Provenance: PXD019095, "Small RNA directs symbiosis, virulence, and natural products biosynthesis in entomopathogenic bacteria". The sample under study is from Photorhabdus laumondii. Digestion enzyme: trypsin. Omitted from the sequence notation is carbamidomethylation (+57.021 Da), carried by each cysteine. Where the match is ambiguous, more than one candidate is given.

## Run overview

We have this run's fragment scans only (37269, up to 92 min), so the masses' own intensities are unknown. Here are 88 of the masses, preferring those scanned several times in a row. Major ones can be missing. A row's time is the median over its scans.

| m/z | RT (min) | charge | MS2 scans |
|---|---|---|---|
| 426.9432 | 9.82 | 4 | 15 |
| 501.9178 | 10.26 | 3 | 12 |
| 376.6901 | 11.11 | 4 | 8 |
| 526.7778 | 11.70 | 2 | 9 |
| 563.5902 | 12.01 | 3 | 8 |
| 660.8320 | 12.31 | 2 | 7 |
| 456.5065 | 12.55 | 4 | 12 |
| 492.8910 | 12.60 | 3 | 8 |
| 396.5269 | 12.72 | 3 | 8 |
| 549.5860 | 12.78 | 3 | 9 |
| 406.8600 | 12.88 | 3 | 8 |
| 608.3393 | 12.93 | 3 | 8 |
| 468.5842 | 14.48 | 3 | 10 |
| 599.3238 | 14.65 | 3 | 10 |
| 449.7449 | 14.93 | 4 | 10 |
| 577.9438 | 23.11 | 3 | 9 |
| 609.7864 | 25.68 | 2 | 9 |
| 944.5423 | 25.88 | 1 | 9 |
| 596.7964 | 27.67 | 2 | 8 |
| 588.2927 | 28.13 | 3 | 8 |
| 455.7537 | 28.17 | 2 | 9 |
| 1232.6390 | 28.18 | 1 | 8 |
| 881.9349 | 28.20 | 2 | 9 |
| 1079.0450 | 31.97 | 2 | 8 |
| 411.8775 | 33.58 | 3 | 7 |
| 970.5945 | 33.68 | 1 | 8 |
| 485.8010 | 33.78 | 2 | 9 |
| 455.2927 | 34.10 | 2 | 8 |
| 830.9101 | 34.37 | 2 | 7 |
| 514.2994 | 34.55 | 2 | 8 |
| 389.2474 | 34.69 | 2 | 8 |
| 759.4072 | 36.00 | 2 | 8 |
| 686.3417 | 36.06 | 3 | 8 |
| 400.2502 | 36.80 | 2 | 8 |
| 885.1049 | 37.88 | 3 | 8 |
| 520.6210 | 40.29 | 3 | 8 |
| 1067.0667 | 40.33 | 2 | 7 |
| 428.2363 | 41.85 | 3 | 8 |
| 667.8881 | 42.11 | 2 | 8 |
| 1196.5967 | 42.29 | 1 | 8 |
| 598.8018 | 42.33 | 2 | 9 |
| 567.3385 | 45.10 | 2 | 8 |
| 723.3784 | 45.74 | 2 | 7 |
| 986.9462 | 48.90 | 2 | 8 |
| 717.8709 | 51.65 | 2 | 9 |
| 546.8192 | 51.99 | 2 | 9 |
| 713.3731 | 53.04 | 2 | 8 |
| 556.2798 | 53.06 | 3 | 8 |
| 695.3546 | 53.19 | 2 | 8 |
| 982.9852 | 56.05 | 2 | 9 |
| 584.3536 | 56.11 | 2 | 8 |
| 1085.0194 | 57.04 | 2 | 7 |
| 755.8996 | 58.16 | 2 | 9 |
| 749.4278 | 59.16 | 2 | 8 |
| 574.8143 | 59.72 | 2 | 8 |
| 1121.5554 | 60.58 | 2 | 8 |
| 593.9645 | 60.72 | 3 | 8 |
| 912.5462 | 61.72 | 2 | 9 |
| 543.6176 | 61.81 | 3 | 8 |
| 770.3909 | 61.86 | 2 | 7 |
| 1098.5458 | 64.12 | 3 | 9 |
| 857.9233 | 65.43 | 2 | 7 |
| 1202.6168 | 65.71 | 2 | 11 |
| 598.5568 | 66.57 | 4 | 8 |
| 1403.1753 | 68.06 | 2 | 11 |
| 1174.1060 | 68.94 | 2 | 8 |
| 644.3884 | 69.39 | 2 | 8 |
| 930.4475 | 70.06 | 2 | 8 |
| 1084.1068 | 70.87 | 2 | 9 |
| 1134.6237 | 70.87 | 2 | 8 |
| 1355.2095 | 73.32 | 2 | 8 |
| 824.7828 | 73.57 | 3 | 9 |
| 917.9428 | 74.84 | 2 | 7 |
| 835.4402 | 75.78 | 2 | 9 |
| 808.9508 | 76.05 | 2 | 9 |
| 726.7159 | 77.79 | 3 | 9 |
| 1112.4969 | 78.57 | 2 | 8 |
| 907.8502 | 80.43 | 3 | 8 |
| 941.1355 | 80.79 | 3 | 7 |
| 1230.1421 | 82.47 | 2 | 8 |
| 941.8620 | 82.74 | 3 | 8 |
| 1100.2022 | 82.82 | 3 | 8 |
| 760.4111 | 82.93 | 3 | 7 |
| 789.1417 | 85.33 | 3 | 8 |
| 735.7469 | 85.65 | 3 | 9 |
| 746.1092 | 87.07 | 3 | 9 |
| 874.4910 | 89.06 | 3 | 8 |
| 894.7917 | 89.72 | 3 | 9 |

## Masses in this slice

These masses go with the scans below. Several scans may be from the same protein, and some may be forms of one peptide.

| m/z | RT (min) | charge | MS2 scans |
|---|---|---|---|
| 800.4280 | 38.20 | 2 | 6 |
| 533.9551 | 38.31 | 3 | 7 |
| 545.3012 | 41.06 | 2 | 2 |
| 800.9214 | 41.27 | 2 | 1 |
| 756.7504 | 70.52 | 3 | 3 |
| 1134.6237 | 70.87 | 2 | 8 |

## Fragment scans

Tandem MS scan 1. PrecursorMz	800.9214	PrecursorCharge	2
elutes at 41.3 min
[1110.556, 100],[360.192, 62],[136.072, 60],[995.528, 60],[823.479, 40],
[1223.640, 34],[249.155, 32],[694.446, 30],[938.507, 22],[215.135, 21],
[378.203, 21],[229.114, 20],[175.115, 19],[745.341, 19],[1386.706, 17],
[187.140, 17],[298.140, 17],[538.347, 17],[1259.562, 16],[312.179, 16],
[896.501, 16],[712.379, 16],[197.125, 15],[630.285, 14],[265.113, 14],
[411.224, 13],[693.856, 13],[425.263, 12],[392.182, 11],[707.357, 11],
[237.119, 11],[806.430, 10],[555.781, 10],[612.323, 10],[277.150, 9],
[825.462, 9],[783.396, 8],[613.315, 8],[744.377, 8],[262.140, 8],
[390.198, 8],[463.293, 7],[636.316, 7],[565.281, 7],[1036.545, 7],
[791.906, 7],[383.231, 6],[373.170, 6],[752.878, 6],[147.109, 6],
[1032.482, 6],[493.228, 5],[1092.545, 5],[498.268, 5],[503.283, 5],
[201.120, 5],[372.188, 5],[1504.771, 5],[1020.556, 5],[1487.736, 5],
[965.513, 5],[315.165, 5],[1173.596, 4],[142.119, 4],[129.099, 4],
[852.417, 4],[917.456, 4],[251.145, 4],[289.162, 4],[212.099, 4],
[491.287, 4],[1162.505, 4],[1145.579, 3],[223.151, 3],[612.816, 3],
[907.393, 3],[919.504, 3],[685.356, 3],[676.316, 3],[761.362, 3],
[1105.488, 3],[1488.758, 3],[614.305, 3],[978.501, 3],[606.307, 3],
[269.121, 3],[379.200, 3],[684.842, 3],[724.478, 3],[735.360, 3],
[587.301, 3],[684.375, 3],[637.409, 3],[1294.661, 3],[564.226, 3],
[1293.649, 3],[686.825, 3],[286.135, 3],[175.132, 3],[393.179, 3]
Assignment: ITYIDGN[Deamidated]EGVLLHR
Chance of being right: 99%
Other possibilities: -
Explained peaks:
m/z 1110.556: y10
m/z 360.192: b3-H2O
m/z 995.528: y9
m/z 823.479: y7
m/z 1223.640: y11
m/z 249.155: internal-YI-CO
m/z 938.507: y8
m/z 378.203: b3
m/z 229.114: internal-ID
m/z 1386.706: y12
m/z 538.347: y4
m/z 312.179: y2
m/z 265.113: internal-TY
m/z 693.856: y12++
m/z 425.263: y3
m/z 392.182: internal-YID
m/z 555.781: y10++
m/z 612.323: y11++
m/z 277.150: internal-YI
m/z 744.377: y13++
m/z 463.293: a4
m/z 493.228: internal-TYID
m/z 1092.545: y10-H2O
m/z 498.268: y9++
m/z 201.120: internal-ID-CO
m/z 491.287: b4
m/z 612.816: y11++ isotope
m/z 978.501: y9-NH3
m/z 379.200: b3 isotope
m/z 637.409: y5
m/z 286.135: internal-IDG
m/z 393.179: internal-YID isotope

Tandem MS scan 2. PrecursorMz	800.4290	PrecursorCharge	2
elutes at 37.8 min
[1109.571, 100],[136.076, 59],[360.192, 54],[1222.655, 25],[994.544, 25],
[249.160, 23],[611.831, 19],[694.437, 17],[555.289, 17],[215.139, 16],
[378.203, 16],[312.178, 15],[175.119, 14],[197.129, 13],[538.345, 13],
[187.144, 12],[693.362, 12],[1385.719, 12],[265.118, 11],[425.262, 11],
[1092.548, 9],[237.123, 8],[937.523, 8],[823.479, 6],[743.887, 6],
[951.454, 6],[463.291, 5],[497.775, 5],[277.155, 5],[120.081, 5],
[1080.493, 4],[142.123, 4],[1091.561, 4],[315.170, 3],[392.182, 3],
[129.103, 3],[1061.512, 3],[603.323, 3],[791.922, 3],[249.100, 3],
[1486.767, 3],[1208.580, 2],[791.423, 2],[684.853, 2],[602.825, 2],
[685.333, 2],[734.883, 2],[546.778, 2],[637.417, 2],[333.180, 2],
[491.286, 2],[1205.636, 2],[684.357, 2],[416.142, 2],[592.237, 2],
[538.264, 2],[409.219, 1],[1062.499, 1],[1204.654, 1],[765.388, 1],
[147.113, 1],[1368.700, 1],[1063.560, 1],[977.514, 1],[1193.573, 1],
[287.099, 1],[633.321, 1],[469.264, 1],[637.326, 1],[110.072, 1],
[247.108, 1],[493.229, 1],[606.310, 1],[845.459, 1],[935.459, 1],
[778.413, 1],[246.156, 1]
Against scan 1, this peptide measures about 0.98 Da lighter. Shared peaks include scan 1's b3, b4, y2, y3, y4, y5 and y7. Moved by the same mass, divided by the ion's charge: scan 1's y8 to 937.523, y9 to 994.544, y9++ to 497.775, y10 to 1109.571, y10++ to 555.289.
Assignment: ITYIDGNEGVLLHR
Chance of being right: 99%
Other possibilities: -
Explained peaks:
m/z 1109.571: y10
m/z 136.076: imm(Y)
m/z 360.192: b3-H2O
m/z 1222.655: y11
m/z 994.544: y9
m/z 249.160: internal-YI-CO
m/z 611.831: y11++
m/z 694.437: y6
m/z 555.289: y10++
m/z 215.139: b2
m/z 378.203: b3
m/z 312.178: y2
m/z 175.119: y1
m/z 197.129: b2-H2O
m/z 538.345: y4
m/z 187.144: a2
m/z 693.362: y12++
m/z 1385.719: y12
m/z 265.118: internal-TY
m/z 425.262: y3
m/z 1092.548: y10-NH3
m/z 237.123: internal-TY-CO
m/z 937.523: y8
m/z 823.479: y7
m/z 743.887: y13++
m/z 463.291: a4
m/z 497.775: y9++
m/z 277.155: internal-YI
m/z 1091.561: y10-H2O
m/z 392.182: internal-YID
m/z 603.323: y11-NH3++
m/z 791.922: parent-NH3++
m/z 1486.767: y13
m/z 791.423: parent-H2O++
m/z 684.853: y12-NH3++
m/z 602.825: y11-H2O++
m/z 734.883: y13-H2O++
m/z 546.778: y10-NH3++
m/z 637.417: y5
m/z 491.286: b4
m/z 1205.636: y11-NH3
m/z 684.357: y12-H2O++
m/z 416.142: internal-DGNE
m/z 1204.654: y11-H2O
m/z 1368.700: y12-NH3
m/z 977.514: y9-NH3
m/z 287.099: internal-DGN
m/z 469.264: y8++
m/z 110.072: imm(H)
m/z 247.108: internal-TY-H2O
m/z 493.229: internal-TYID
m/z 606.310: b5
Further peaks fit a co-eluting peptide: KATIESAGSSEFLEGEQVEYAR [z=3] - y2 246.156, y3 409.219, y4 538.264, y5 637.326, y6 765.388, y8 951.454, b11 1061.512, y9 1080.493, y10 1193.573, b12 1208.580

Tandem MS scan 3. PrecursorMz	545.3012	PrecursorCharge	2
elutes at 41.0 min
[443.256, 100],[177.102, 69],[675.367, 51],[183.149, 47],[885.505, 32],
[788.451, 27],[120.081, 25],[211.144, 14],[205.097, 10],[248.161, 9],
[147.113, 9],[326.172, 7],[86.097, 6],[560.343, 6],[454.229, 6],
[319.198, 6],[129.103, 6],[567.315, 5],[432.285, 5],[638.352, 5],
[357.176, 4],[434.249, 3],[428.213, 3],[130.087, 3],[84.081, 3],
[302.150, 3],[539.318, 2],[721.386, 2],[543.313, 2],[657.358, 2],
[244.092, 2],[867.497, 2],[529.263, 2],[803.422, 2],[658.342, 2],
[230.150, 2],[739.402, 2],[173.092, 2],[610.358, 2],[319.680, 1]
Assignment: GFPIDQLATK
Chance of being right: 99%
Other possibilities: -
Explained peaks:
m/z 443.256: y8++
m/z 177.102: a2
m/z 675.367: y6
m/z 183.149: internal-PI-CO
m/z 885.505: y8
m/z 788.451: y7
m/z 120.081: imm(F)
m/z 211.144: internal-PI
m/z 205.097: b2
m/z 248.161: y2
m/z 147.113: y1
m/z 326.172: internal-PID
m/z 86.097: imm(L/I)
m/z 560.343: y5
m/z 454.229: internal-PIDQ
m/z 319.198: y3
m/z 129.103: y1-H2O
m/z 567.315: internal-PIDQL
m/z 432.285: y4
m/z 638.352: internal-PIDQLA
m/z 357.176: internal-IDQ
m/z 434.249: y8-H2O++
m/z 428.213: internal-DQLA
m/z 130.087: y1-NH3
m/z 84.081: imm(K-NH3)
m/z 302.150: b3
m/z 543.313: y5-NH3
m/z 657.358: y6-H2O
m/z 244.092: internal-DQ
m/z 867.497: y8-H2O
m/z 230.150: y2-H2O
m/z 173.092: internal-AT

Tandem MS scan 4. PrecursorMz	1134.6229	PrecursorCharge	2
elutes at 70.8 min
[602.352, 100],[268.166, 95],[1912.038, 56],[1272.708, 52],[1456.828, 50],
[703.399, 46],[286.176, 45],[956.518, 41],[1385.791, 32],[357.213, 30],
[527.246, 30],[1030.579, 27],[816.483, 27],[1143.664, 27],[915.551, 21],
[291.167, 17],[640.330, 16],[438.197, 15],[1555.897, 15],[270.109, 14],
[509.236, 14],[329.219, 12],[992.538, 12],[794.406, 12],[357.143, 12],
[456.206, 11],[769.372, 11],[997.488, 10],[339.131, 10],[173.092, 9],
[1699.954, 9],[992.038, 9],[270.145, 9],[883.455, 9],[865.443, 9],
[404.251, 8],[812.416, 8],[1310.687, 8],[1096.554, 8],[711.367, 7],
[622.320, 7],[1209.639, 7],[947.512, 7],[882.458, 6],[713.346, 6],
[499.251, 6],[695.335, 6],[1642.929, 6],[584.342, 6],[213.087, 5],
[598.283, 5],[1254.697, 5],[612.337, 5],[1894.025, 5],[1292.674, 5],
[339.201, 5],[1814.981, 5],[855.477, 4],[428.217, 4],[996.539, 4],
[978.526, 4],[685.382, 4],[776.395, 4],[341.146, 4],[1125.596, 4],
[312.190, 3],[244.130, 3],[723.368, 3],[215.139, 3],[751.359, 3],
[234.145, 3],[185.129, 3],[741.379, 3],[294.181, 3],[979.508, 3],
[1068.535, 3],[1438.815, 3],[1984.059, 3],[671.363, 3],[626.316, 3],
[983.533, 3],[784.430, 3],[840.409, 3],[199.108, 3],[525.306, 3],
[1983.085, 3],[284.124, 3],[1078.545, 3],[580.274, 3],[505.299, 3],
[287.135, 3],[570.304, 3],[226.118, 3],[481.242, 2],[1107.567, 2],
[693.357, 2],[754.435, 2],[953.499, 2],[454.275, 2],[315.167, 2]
Assignment: ATLAPDGSVAIELDVLTPTLGSK
Chance of being right: 99%
Other possibilities: -
Explained peaks:
m/z 602.352: y6
m/z 268.166: b3-H2O
m/z 1912.038: y19
m/z 1272.708: y12
m/z 1456.828: y14
m/z 703.399: y7
m/z 286.176: b3
m/z 956.518: y19++
m/z 1385.791: y13
m/z 357.213: b4
m/z 527.246: internal-PDGSVA
m/z 1030.579: y10
m/z 816.483: y8
m/z 1143.664: y11
m/z 915.551: y9
m/z 291.167: y3
m/z 1555.897: y15
m/z 270.109: internal-PDG
m/z 329.219: a4
m/z 992.538: y20++ isotope
m/z 794.406: b9-H2O
m/z 357.143: internal-PDGS
m/z 456.206: internal-PDGSV
m/z 173.092: b2
m/z 1699.954: y17
m/z 992.038: y20++
m/z 883.455: b10
m/z 865.443: b10-H2O
m/z 404.251: y4
m/z 812.416: b9
m/z 947.512: y19-H2O++
m/z 713.346: b8
m/z 695.335: b8-H2O
m/z 1642.929: y16
m/z 584.342: y6-H2O
m/z 213.087: internal-PD
m/z 1254.697: y12-H2O
m/z 1894.025: y19-H2O
m/z 339.201: b4-H2O
m/z 1814.981: y18
m/z 996.539: b11
m/z 978.526: b11-H2O
m/z 685.382: y7-H2O
m/z 341.146: internal-APDG
m/z 312.190: internal-LTP
m/z 244.130: internal-GSV
m/z 215.139: internal-TL
m/z 234.145: y2
m/z 185.129: internal-LA
m/z 294.181: internal-LTP-H2O
m/z 1438.815: y14-H2O
m/z 626.316: b7
m/z 983.533: y20-NH3++
m/z 784.430: a9
m/z 199.108: internal-TP
m/z 284.124: internal-APD
m/z 505.299: y5
m/z 226.118: internal-GSV-H2O
m/z 1107.567: b12-H2O
m/z 315.167: internal-GSVA

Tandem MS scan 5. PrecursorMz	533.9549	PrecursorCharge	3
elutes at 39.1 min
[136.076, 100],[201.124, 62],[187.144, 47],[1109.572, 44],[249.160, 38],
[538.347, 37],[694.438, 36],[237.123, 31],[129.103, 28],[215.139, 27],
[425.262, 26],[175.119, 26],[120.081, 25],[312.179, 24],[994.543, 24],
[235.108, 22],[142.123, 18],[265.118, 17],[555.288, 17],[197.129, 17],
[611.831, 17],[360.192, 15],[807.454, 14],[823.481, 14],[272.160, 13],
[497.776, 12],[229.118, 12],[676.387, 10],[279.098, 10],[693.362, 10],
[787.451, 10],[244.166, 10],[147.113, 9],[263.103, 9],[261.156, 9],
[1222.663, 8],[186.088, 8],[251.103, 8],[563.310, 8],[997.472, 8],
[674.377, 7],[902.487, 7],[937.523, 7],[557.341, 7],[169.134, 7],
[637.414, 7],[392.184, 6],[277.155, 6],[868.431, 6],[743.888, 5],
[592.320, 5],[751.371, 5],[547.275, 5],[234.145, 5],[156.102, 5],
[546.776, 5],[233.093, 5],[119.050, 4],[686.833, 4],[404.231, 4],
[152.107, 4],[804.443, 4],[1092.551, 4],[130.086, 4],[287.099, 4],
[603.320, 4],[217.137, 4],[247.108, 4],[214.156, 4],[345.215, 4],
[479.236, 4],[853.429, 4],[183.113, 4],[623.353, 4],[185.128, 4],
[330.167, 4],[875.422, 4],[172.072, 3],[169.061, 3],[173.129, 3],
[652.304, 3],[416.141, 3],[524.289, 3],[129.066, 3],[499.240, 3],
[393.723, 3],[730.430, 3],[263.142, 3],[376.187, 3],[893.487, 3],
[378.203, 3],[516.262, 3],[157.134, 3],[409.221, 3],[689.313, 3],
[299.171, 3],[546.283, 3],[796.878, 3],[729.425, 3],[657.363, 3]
The same neutral mass as scan 2, in a different charge state. Shared peaks include scan 2's y9, y9++, y10, y10++, y11, y11++, y12++ and y13++.
Assignment: ITYIDGNEGVLLHR
Chance of being right: 99%
Other possibilities: -
Explained peaks:
m/z 136.076: imm(Y)
m/z 201.124: internal-ID-CO
m/z 187.144: a2
m/z 1109.572: y10
m/z 249.160: internal-YI-CO
m/z 538.347: y4
m/z 694.438: y6
m/z 237.123: internal-TY-CO
m/z 215.139: b2
m/z 425.262: y3
m/z 175.119: y1
m/z 312.179: y2
m/z 994.543: y9
m/z 265.118: internal-TY
m/z 555.288: y10++
m/z 197.129: b2-H2O
m/z 611.831: y11++
m/z 360.192: b3-H2O
m/z 823.481: y7
m/z 497.776: y9++
m/z 229.118: internal-ID
m/z 693.362: y12++
m/z 1222.663: y11
m/z 937.523: y8
m/z 637.414: y5
m/z 392.184: internal-YID
m/z 277.155: internal-YI
m/z 743.888: y13++
m/z 547.275: y10-NH3++ isotope
m/z 546.776: y10-NH3++
m/z 1092.551: y10-NH3
m/z 287.099: internal-DGN
m/z 603.320: y11-NH3++
m/z 247.108: internal-TY-H2O
m/z 172.072: internal-GN
m/z 416.141: internal-DGNE
m/z 378.203: b3
m/z 546.283: y10-H2O++
Further peaks fit a co-eluting peptide: HQVNILYTAPTAIR [z=3] - b4 479.236, y5 557.341, b5 592.320, y7 729.425

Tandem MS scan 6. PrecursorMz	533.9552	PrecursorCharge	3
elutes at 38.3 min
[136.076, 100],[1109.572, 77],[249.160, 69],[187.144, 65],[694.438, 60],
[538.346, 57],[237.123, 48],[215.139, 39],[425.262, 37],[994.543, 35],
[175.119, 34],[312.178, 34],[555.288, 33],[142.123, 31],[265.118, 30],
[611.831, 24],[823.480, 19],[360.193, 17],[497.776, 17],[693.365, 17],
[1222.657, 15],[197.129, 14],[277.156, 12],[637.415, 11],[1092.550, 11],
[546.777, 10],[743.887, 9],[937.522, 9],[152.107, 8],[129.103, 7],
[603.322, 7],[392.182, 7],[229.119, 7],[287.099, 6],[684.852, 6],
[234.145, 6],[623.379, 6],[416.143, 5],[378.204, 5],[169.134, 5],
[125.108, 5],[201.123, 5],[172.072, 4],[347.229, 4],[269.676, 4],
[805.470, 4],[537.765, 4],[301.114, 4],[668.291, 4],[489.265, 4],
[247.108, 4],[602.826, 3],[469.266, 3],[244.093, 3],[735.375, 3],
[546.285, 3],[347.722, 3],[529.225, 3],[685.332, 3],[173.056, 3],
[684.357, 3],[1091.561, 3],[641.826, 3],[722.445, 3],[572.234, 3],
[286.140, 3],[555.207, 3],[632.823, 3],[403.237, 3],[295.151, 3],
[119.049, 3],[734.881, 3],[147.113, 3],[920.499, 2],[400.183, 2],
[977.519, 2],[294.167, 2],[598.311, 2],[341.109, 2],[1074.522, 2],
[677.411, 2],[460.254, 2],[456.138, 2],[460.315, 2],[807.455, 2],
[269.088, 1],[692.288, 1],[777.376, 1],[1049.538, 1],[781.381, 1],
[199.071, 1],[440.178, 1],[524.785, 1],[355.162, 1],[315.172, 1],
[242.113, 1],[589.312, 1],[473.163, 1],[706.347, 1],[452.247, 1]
Same neutral mass as scan 2, at another charge. Recurring here: scan 2's y9, y9++, y10, y10++, y11, y11++, y12++ and y13++.
Assignment: ITYIDGNEGVLLHR
Chance of being right: 99%
Other possibilities: -
Explained peaks:
m/z 136.076: imm(Y)
m/z 1109.572: y10
m/z 249.160: internal-YI-CO
m/z 187.144: a2
m/z 694.438: y6
m/z 538.346: y4
m/z 237.123: internal-TY-CO
m/z 215.139: b2
m/z 425.262: y3
m/z 994.543: y9
m/z 175.119: y1
m/z 312.178: y2
m/z 555.288: y10++
m/z 265.118: internal-TY
m/z 611.831: y11++
m/z 823.480: y7
m/z 360.193: b3-H2O
m/z 497.776: y9++
m/z 693.365: y12++
m/z 1222.657: y11
m/z 197.129: b2-H2O
m/z 277.156: internal-YI
m/z 637.415: y5
m/z 1092.550: y10-NH3
m/z 546.777: y10-NH3++
m/z 743.887: y13++
m/z 937.522: y8
m/z 603.322: y11-NH3++
m/z 392.182: internal-YID
m/z 229.119: internal-ID
m/z 287.099: internal-DGN
m/z 684.852: y12-NH3++
m/z 416.143: internal-DGNE
m/z 378.204: b3
m/z 201.123: internal-ID-CO
m/z 172.072: internal-GN
m/z 269.676: y4++
m/z 805.470: y7-H2O
m/z 301.114: internal-GNE
m/z 489.265: y9-NH3++
m/z 247.108: internal-TY-H2O
m/z 602.826: y11-H2O++
m/z 469.266: y8++
m/z 244.093: internal-NE
m/z 735.375: y13-NH3++
m/z 546.285: y10-H2O++
m/z 347.722: y6++
m/z 173.056: internal-DG
m/z 684.357: y12-H2O++
m/z 1091.561: y10-H2O
m/z 286.140: internal-IDG
m/z 403.237: y7-H2O++
m/z 295.151: y2-NH3
m/z 734.881: y13-H2O++
m/z 920.499: y8-NH3
m/z 400.183: internal-IDGN
m/z 977.519: y9-NH3
m/z 294.167: y2-H2O
m/z 677.411: y6-NH3
m/z 777.376: b7

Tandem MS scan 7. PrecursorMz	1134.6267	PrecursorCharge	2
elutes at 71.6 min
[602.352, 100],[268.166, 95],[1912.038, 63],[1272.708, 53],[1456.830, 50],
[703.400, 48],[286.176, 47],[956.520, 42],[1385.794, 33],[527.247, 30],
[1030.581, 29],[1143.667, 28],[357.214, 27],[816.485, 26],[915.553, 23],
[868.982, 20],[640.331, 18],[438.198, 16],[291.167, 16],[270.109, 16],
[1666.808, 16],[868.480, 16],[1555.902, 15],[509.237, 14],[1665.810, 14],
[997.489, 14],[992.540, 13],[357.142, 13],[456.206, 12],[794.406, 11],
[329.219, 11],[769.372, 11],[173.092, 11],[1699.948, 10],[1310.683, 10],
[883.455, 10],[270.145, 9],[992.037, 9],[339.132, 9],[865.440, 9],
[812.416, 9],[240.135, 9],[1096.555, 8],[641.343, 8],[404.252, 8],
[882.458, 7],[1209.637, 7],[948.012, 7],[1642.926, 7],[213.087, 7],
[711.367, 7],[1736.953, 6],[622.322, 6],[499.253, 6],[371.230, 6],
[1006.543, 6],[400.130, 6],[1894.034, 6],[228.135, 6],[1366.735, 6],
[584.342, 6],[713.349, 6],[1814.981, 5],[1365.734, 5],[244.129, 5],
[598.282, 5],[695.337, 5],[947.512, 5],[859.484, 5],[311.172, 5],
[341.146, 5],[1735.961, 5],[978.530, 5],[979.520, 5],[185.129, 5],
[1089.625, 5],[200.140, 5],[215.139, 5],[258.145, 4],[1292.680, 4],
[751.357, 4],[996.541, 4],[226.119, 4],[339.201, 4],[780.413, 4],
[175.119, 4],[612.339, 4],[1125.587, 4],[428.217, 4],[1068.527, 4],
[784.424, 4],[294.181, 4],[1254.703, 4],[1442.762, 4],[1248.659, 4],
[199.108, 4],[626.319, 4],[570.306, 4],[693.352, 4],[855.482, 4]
The same precursor as scan 4. The peaks in common include scan 4's y14, y15, y16, y17, y18, y19, y19++ and y20++.
Assignment: ATLAPDGSVAIELDVLTPTLGSK
Chance of being right: 99%
Other possibilities: -
Explained peaks:
m/z 602.352: y6
m/z 268.166: b3-H2O
m/z 1912.038: y19
m/z 1272.708: y12
m/z 1456.830: y14
m/z 703.400: y7
m/z 286.176: b3
m/z 956.520: y19++
m/z 1385.794: y13
m/z 527.247: internal-PDGSVA
m/z 1030.581: y10
m/z 1143.667: y11
m/z 357.214: b4
m/z 816.485: y8
m/z 915.553: y9
m/z 291.167: y3
m/z 270.109: internal-PDG
m/z 1555.902: y15
m/z 992.540: y20++ isotope
m/z 357.142: internal-PDGS
m/z 456.206: internal-PDGSV
m/z 794.406: b9-H2O
m/z 329.219: a4
m/z 173.092: b2
m/z 1699.948: y17
m/z 883.455: b10
m/z 992.037: y20++
m/z 865.440: b10-H2O
m/z 812.416: b9
m/z 240.135: internal-SVA-H2O
m/z 404.252: y4
m/z 948.012: y19-NH3++
m/z 1642.926: y16
m/z 213.087: internal-PD
m/z 371.230: internal-SVAI
m/z 1894.034: y19-H2O
m/z 584.342: y6-H2O
m/z 713.349: b8
m/z 1814.981: y18
m/z 244.129: internal-GSV
m/z 695.337: b8-H2O
m/z 947.512: y19-H2O++
m/z 341.146: internal-APDG
m/z 978.530: b11-H2O
m/z 979.520: b11-H2O isotope
m/z 185.129: internal-LA
m/z 215.139: internal-TL
m/z 258.145: internal-SVA
m/z 996.541: b11
m/z 226.119: internal-GSV-H2O
m/z 339.201: b4-H2O
m/z 1125.587: b12
m/z 784.424: a9
m/z 1254.703: y12-H2O
m/z 199.108: internal-TP
m/z 626.319: b7

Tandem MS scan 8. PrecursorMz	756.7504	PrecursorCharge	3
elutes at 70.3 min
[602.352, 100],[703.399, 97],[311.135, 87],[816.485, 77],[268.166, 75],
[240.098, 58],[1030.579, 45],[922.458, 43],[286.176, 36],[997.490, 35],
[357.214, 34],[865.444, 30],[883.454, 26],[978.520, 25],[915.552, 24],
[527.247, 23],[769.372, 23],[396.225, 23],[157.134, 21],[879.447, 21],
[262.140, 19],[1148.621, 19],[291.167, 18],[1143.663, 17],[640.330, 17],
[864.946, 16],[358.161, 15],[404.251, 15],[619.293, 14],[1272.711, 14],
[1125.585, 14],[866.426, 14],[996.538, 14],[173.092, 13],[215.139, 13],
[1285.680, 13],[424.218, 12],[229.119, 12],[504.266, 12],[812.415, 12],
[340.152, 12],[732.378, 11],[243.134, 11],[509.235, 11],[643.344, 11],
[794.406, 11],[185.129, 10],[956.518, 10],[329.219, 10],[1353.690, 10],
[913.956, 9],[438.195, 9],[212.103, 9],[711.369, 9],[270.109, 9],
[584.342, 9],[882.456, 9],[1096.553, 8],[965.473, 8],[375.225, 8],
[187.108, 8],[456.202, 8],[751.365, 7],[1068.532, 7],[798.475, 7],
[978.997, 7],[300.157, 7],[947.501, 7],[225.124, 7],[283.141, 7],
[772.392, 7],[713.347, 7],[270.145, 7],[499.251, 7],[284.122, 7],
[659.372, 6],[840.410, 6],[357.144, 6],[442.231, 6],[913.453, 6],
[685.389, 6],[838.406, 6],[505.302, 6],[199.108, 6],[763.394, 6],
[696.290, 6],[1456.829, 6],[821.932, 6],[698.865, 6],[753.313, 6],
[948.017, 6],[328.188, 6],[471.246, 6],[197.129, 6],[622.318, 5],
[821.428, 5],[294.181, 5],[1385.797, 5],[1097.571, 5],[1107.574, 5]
The same neutral mass as scan 4, at another charge and at about the same time. Recurring here: scan 4's y8, y9, y10, y11, y12, y13, y14 and y19++.
Assignment: ATLAPDGSVAIELDVLTPTLGSK
Chance of being right: 99%
Other possibilities: -
Explained peaks:
m/z 602.352: y6
m/z 703.399: y7
m/z 816.485: y8
m/z 268.166: b3-H2O
m/z 1030.579: y10
m/z 286.176: b3
m/z 357.214: b4
m/z 865.444: b10-H2O
m/z 883.454: b10
m/z 978.520: b11-H2O
m/z 915.552: y9
m/z 527.247: internal-PDGSVA
m/z 157.134: internal-LA-CO
m/z 291.167: y3
m/z 1143.663: y11
m/z 358.161: internal-ELD
m/z 404.251: y4
m/z 1272.711: y12
m/z 1125.585: b12
m/z 996.538: b11
m/z 173.092: b2
m/z 215.139: internal-TL
m/z 229.119: internal-LD
m/z 812.415: b9
m/z 340.152: internal-ELD-H2O
m/z 243.134: internal-IE
m/z 794.406: b9-H2O
m/z 185.129: internal-LA
m/z 956.518: y19++
m/z 329.219: a4
m/z 1353.690: b14
m/z 270.109: internal-PDG
m/z 584.342: y6-H2O
m/z 187.108: internal-SV
m/z 456.202: internal-PDGSV
m/z 798.475: y8-H2O
m/z 300.157: internal-TPT
m/z 225.124: internal-IE-H2O
m/z 713.347: b8
m/z 284.122: internal-APD
m/z 357.144: internal-PDGS
m/z 685.389: y7-H2O
m/z 505.302: y5
m/z 199.108: internal-TP
m/z 1456.829: y14
m/z 328.188: internal-LDV
m/z 471.246: internal-IELD
m/z 197.129: internal-TL-H2O
m/z 1385.797: y13
m/z 1097.571: a12
m/z 1107.574: b12-H2O

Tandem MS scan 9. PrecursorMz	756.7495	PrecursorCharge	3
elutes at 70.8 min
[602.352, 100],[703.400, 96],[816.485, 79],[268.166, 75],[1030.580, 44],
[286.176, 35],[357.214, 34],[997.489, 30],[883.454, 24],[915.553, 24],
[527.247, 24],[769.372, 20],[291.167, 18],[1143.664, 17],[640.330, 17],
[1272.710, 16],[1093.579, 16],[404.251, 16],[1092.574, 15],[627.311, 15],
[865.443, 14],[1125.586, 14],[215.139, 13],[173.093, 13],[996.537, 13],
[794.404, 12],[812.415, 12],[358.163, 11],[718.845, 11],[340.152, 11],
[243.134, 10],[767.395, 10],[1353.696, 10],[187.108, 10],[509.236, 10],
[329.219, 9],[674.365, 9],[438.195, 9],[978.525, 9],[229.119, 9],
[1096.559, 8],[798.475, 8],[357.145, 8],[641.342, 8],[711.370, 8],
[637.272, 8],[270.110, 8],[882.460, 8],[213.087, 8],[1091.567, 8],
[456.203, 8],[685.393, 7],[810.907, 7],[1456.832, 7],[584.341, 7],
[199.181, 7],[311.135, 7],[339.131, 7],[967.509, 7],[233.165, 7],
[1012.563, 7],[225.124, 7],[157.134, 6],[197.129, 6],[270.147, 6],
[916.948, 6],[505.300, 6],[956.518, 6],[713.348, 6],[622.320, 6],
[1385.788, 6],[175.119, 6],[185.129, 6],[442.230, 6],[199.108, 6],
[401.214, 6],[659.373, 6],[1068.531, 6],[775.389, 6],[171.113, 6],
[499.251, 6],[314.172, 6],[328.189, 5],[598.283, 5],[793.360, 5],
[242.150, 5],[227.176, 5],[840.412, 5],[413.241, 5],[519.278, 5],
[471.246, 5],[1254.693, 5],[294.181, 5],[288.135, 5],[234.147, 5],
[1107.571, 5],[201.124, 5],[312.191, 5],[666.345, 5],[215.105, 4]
The same precursor as scan 8. Recurring here: scan 8's y8, y9, y10, y11, y12, y13, y14 and y19++.
Assignment: ATLAPDGSVAIELDVLTPTLGSK
Chance of being right: 99%
Other possibilities: -
Explained peaks:
m/z 602.352: y6
m/z 703.400: y7
m/z 816.485: y8
m/z 268.166: b3-H2O
m/z 1030.580: y10
m/z 286.176: b3
m/z 357.214: b4
m/z 883.454: b10
m/z 915.553: y9
m/z 527.247: internal-PDGSVA
m/z 291.167: y3
m/z 1143.664: y11
m/z 1272.710: y12
m/z 404.251: y4
m/z 865.443: b10-H2O
m/z 1125.586: b12
m/z 215.139: internal-TL
m/z 173.093: b2
m/z 996.537: b11
m/z 794.404: b9-H2O
m/z 812.415: b9
m/z 358.163: internal-ELD
m/z 340.152: internal-ELD-H2O
m/z 243.134: internal-IE
m/z 1353.696: b14
m/z 187.108: internal-SV
m/z 329.219: a4
m/z 978.525: b11-H2O
m/z 229.119: internal-LD
m/z 798.475: y8-H2O
m/z 357.145: internal-PDGS
m/z 270.110: internal-PDG
m/z 213.087: internal-PD
m/z 456.203: internal-PDGSV
m/z 685.393: y7-H2O
m/z 1456.832: y14
m/z 584.341: y6-H2O
m/z 1012.563: y10-H2O
m/z 225.124: internal-IE-H2O
m/z 157.134: internal-LA-CO
m/z 197.129: internal-TL-H2O
m/z 505.300: y5
m/z 956.518: y19++
m/z 713.348: b8
m/z 1385.788: y13
m/z 185.129: internal-LA
m/z 199.108: internal-TP
m/z 171.113: internal-VA
m/z 314.172: internal-AIE
m/z 328.189: internal-LDV
m/z 413.241: internal-VAIE
m/z 471.246: internal-IELD
m/z 1254.693: y12-H2O
m/z 294.181: internal-LTP-H2O
m/z 234.147: y2
m/z 1107.571: b12-H2O
m/z 201.124: internal-LD-CO
m/z 312.191: internal-LTP
m/z 215.105: internal-DV

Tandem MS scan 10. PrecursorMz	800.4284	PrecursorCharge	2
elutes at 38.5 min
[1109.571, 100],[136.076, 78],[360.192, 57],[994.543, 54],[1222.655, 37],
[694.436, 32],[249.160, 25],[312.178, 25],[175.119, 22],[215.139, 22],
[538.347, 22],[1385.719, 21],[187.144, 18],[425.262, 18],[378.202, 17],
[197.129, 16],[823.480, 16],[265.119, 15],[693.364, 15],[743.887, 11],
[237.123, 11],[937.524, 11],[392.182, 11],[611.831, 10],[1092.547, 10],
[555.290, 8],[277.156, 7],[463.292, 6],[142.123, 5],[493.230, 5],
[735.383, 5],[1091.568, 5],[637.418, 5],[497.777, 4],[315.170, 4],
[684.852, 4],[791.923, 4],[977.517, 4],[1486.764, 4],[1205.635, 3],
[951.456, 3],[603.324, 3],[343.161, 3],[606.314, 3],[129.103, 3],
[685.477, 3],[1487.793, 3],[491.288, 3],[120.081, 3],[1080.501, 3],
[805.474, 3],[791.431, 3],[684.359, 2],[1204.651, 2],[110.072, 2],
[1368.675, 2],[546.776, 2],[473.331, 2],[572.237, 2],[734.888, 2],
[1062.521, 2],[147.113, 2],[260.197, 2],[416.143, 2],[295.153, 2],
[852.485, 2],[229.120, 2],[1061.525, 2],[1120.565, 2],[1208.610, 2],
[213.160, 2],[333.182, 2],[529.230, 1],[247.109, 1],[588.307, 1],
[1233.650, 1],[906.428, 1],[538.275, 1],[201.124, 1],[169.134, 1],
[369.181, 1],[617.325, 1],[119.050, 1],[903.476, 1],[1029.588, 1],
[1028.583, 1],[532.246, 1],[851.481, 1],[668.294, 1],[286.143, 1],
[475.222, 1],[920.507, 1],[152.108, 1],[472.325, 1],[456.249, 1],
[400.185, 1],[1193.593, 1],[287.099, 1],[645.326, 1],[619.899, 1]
Same neutral mass as scan 5, in a different charge state. Shared peaks include that scan's y9, y9++, y10, y10++, y11, y11++, y12++ and y13++.
Assignment: ITYIDGNEGVLLHR
Chance of being right: 99%
Other possibilities: -
Explained peaks:
m/z 1109.571: y10
m/z 136.076: imm(Y)
m/z 360.192: b3-H2O
m/z 994.543: y9
m/z 1222.655: y11
m/z 694.436: y6
m/z 249.160: internal-YI-CO
m/z 312.178: y2
m/z 175.119: y1
m/z 215.139: b2
m/z 538.347: y4
m/z 1385.719: y12
m/z 187.144: a2
m/z 425.262: y3
m/z 378.202: b3
m/z 197.129: b2-H2O
m/z 823.480: y7
m/z 265.119: internal-TY
m/z 693.364: y12++
m/z 743.887: y13++
m/z 237.123: internal-TY-CO
m/z 937.524: y8
m/z 392.182: internal-YID
m/z 611.831: y11++
m/z 1092.547: y10-NH3
m/z 555.290: y10++
m/z 277.156: internal-YI
m/z 463.292: a4
m/z 493.230: internal-TYID
m/z 1091.568: y10-H2O
m/z 637.418: y5
m/z 497.777: y9++
m/z 684.852: y12-NH3++
m/z 791.923: parent-NH3++
m/z 977.517: y9-NH3
m/z 1486.764: y13
m/z 1205.635: y11-NH3
m/z 603.324: y11-NH3++
m/z 606.314: b5
m/z 491.288: b4
m/z 805.474: y7-H2O
m/z 791.431: parent-H2O++
m/z 684.359: y12-H2O++
m/z 1204.651: y11-H2O
m/z 110.072: imm(H)
m/z 546.776: y10-NH3++
m/z 734.888: y13-H2O++
m/z 1062.521: b10
m/z 416.143: internal-DGNE
m/z 295.153: y2-NH3
m/z 229.120: internal-ID
m/z 213.160: internal-VL
m/z 247.109: internal-TY-H2O
m/z 588.307: b5-H2O
m/z 906.428: b8
m/z 201.124: internal-ID-CO
m/z 286.143: internal-IDG
m/z 400.185: internal-IDGN
m/z 287.099: internal-DGN
m/z 645.326: b6-H2O

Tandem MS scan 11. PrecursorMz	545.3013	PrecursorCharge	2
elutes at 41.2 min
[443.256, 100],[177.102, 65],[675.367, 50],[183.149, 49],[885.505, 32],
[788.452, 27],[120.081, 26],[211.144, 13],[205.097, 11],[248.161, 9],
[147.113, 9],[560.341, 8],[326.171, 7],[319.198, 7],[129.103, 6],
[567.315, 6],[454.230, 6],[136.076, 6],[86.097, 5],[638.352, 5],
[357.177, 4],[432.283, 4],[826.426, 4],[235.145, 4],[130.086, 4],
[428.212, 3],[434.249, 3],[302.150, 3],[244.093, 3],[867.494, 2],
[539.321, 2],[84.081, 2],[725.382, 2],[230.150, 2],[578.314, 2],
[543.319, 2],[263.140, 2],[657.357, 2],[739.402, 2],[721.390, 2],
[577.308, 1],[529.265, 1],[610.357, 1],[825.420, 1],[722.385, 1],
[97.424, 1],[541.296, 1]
The same precursor as scan 3 and at about the same time. Recurring here: that scan's y2, y3, y4, y5, y6, y7, y8 and y8++.
Assignment: GFPIDQLATK
Chance of being right: 99%
Other possibilities: -
Explained peaks:
m/z 443.256: y8++
m/z 177.102: a2
m/z 675.367: y6
m/z 183.149: internal-PI-CO
m/z 885.505: y8
m/z 788.452: y7
m/z 120.081: imm(F)
m/z 211.144: internal-PI
m/z 205.097: b2
m/z 248.161: y2
m/z 147.113: y1
m/z 560.341: y5
m/z 326.171: internal-PID
m/z 319.198: y3
m/z 129.103: y1-H2O
m/z 567.315: internal-PIDQL
m/z 454.230: internal-PIDQ
m/z 86.097: imm(L/I)
m/z 638.352: internal-PIDQLA
m/z 357.177: internal-IDQ
m/z 432.283: y4
m/z 130.086: y1-NH3
m/z 428.212: internal-DQLA
m/z 434.249: y8-H2O++
m/z 302.150: b3
m/z 244.093: internal-DQ
m/z 867.494: y8-H2O
m/z 84.081: imm(K-NH3)
m/z 230.150: y2-H2O
m/z 543.319: y5-NH3
m/z 657.357: y6-H2O
m/z 825.420: b8-NH3

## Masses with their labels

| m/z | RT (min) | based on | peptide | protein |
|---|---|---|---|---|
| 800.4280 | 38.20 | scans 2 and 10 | ITYIDGNEGVLLHR | Citrate synthase (A0A6L9JJ64) |
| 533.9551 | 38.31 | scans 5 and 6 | ITYIDGNEGVLLHR | Citrate synthase (A0A6L9JJ64) |
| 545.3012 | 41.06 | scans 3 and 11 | GFPIDQLATK | Citrate synthase (A0A6L9JJ64) |
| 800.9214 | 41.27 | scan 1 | ITYIDGN[Deamidated]EGVLLHR | Citrate synthase (A0A6L9JJ64) |
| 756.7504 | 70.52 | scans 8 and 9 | ATLAPDGSVAIELDVLTPTLGSK | Citrate synthase (A0A6L9JJ64) |
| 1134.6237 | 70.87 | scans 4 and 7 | ATLAPDGSVAIELDVLTPTLGSK | Citrate synthase (A0A6L9JJ64) |

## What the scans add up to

- Scans 1, 2, 3, 4, 5, 6, 7, 8, 9, 10 and 11: 3 peptides of Citrate synthase (GPY51_02795, A0A6L9JJ64). These scans cover residues 6-28 and 57-80 of its 427 residues.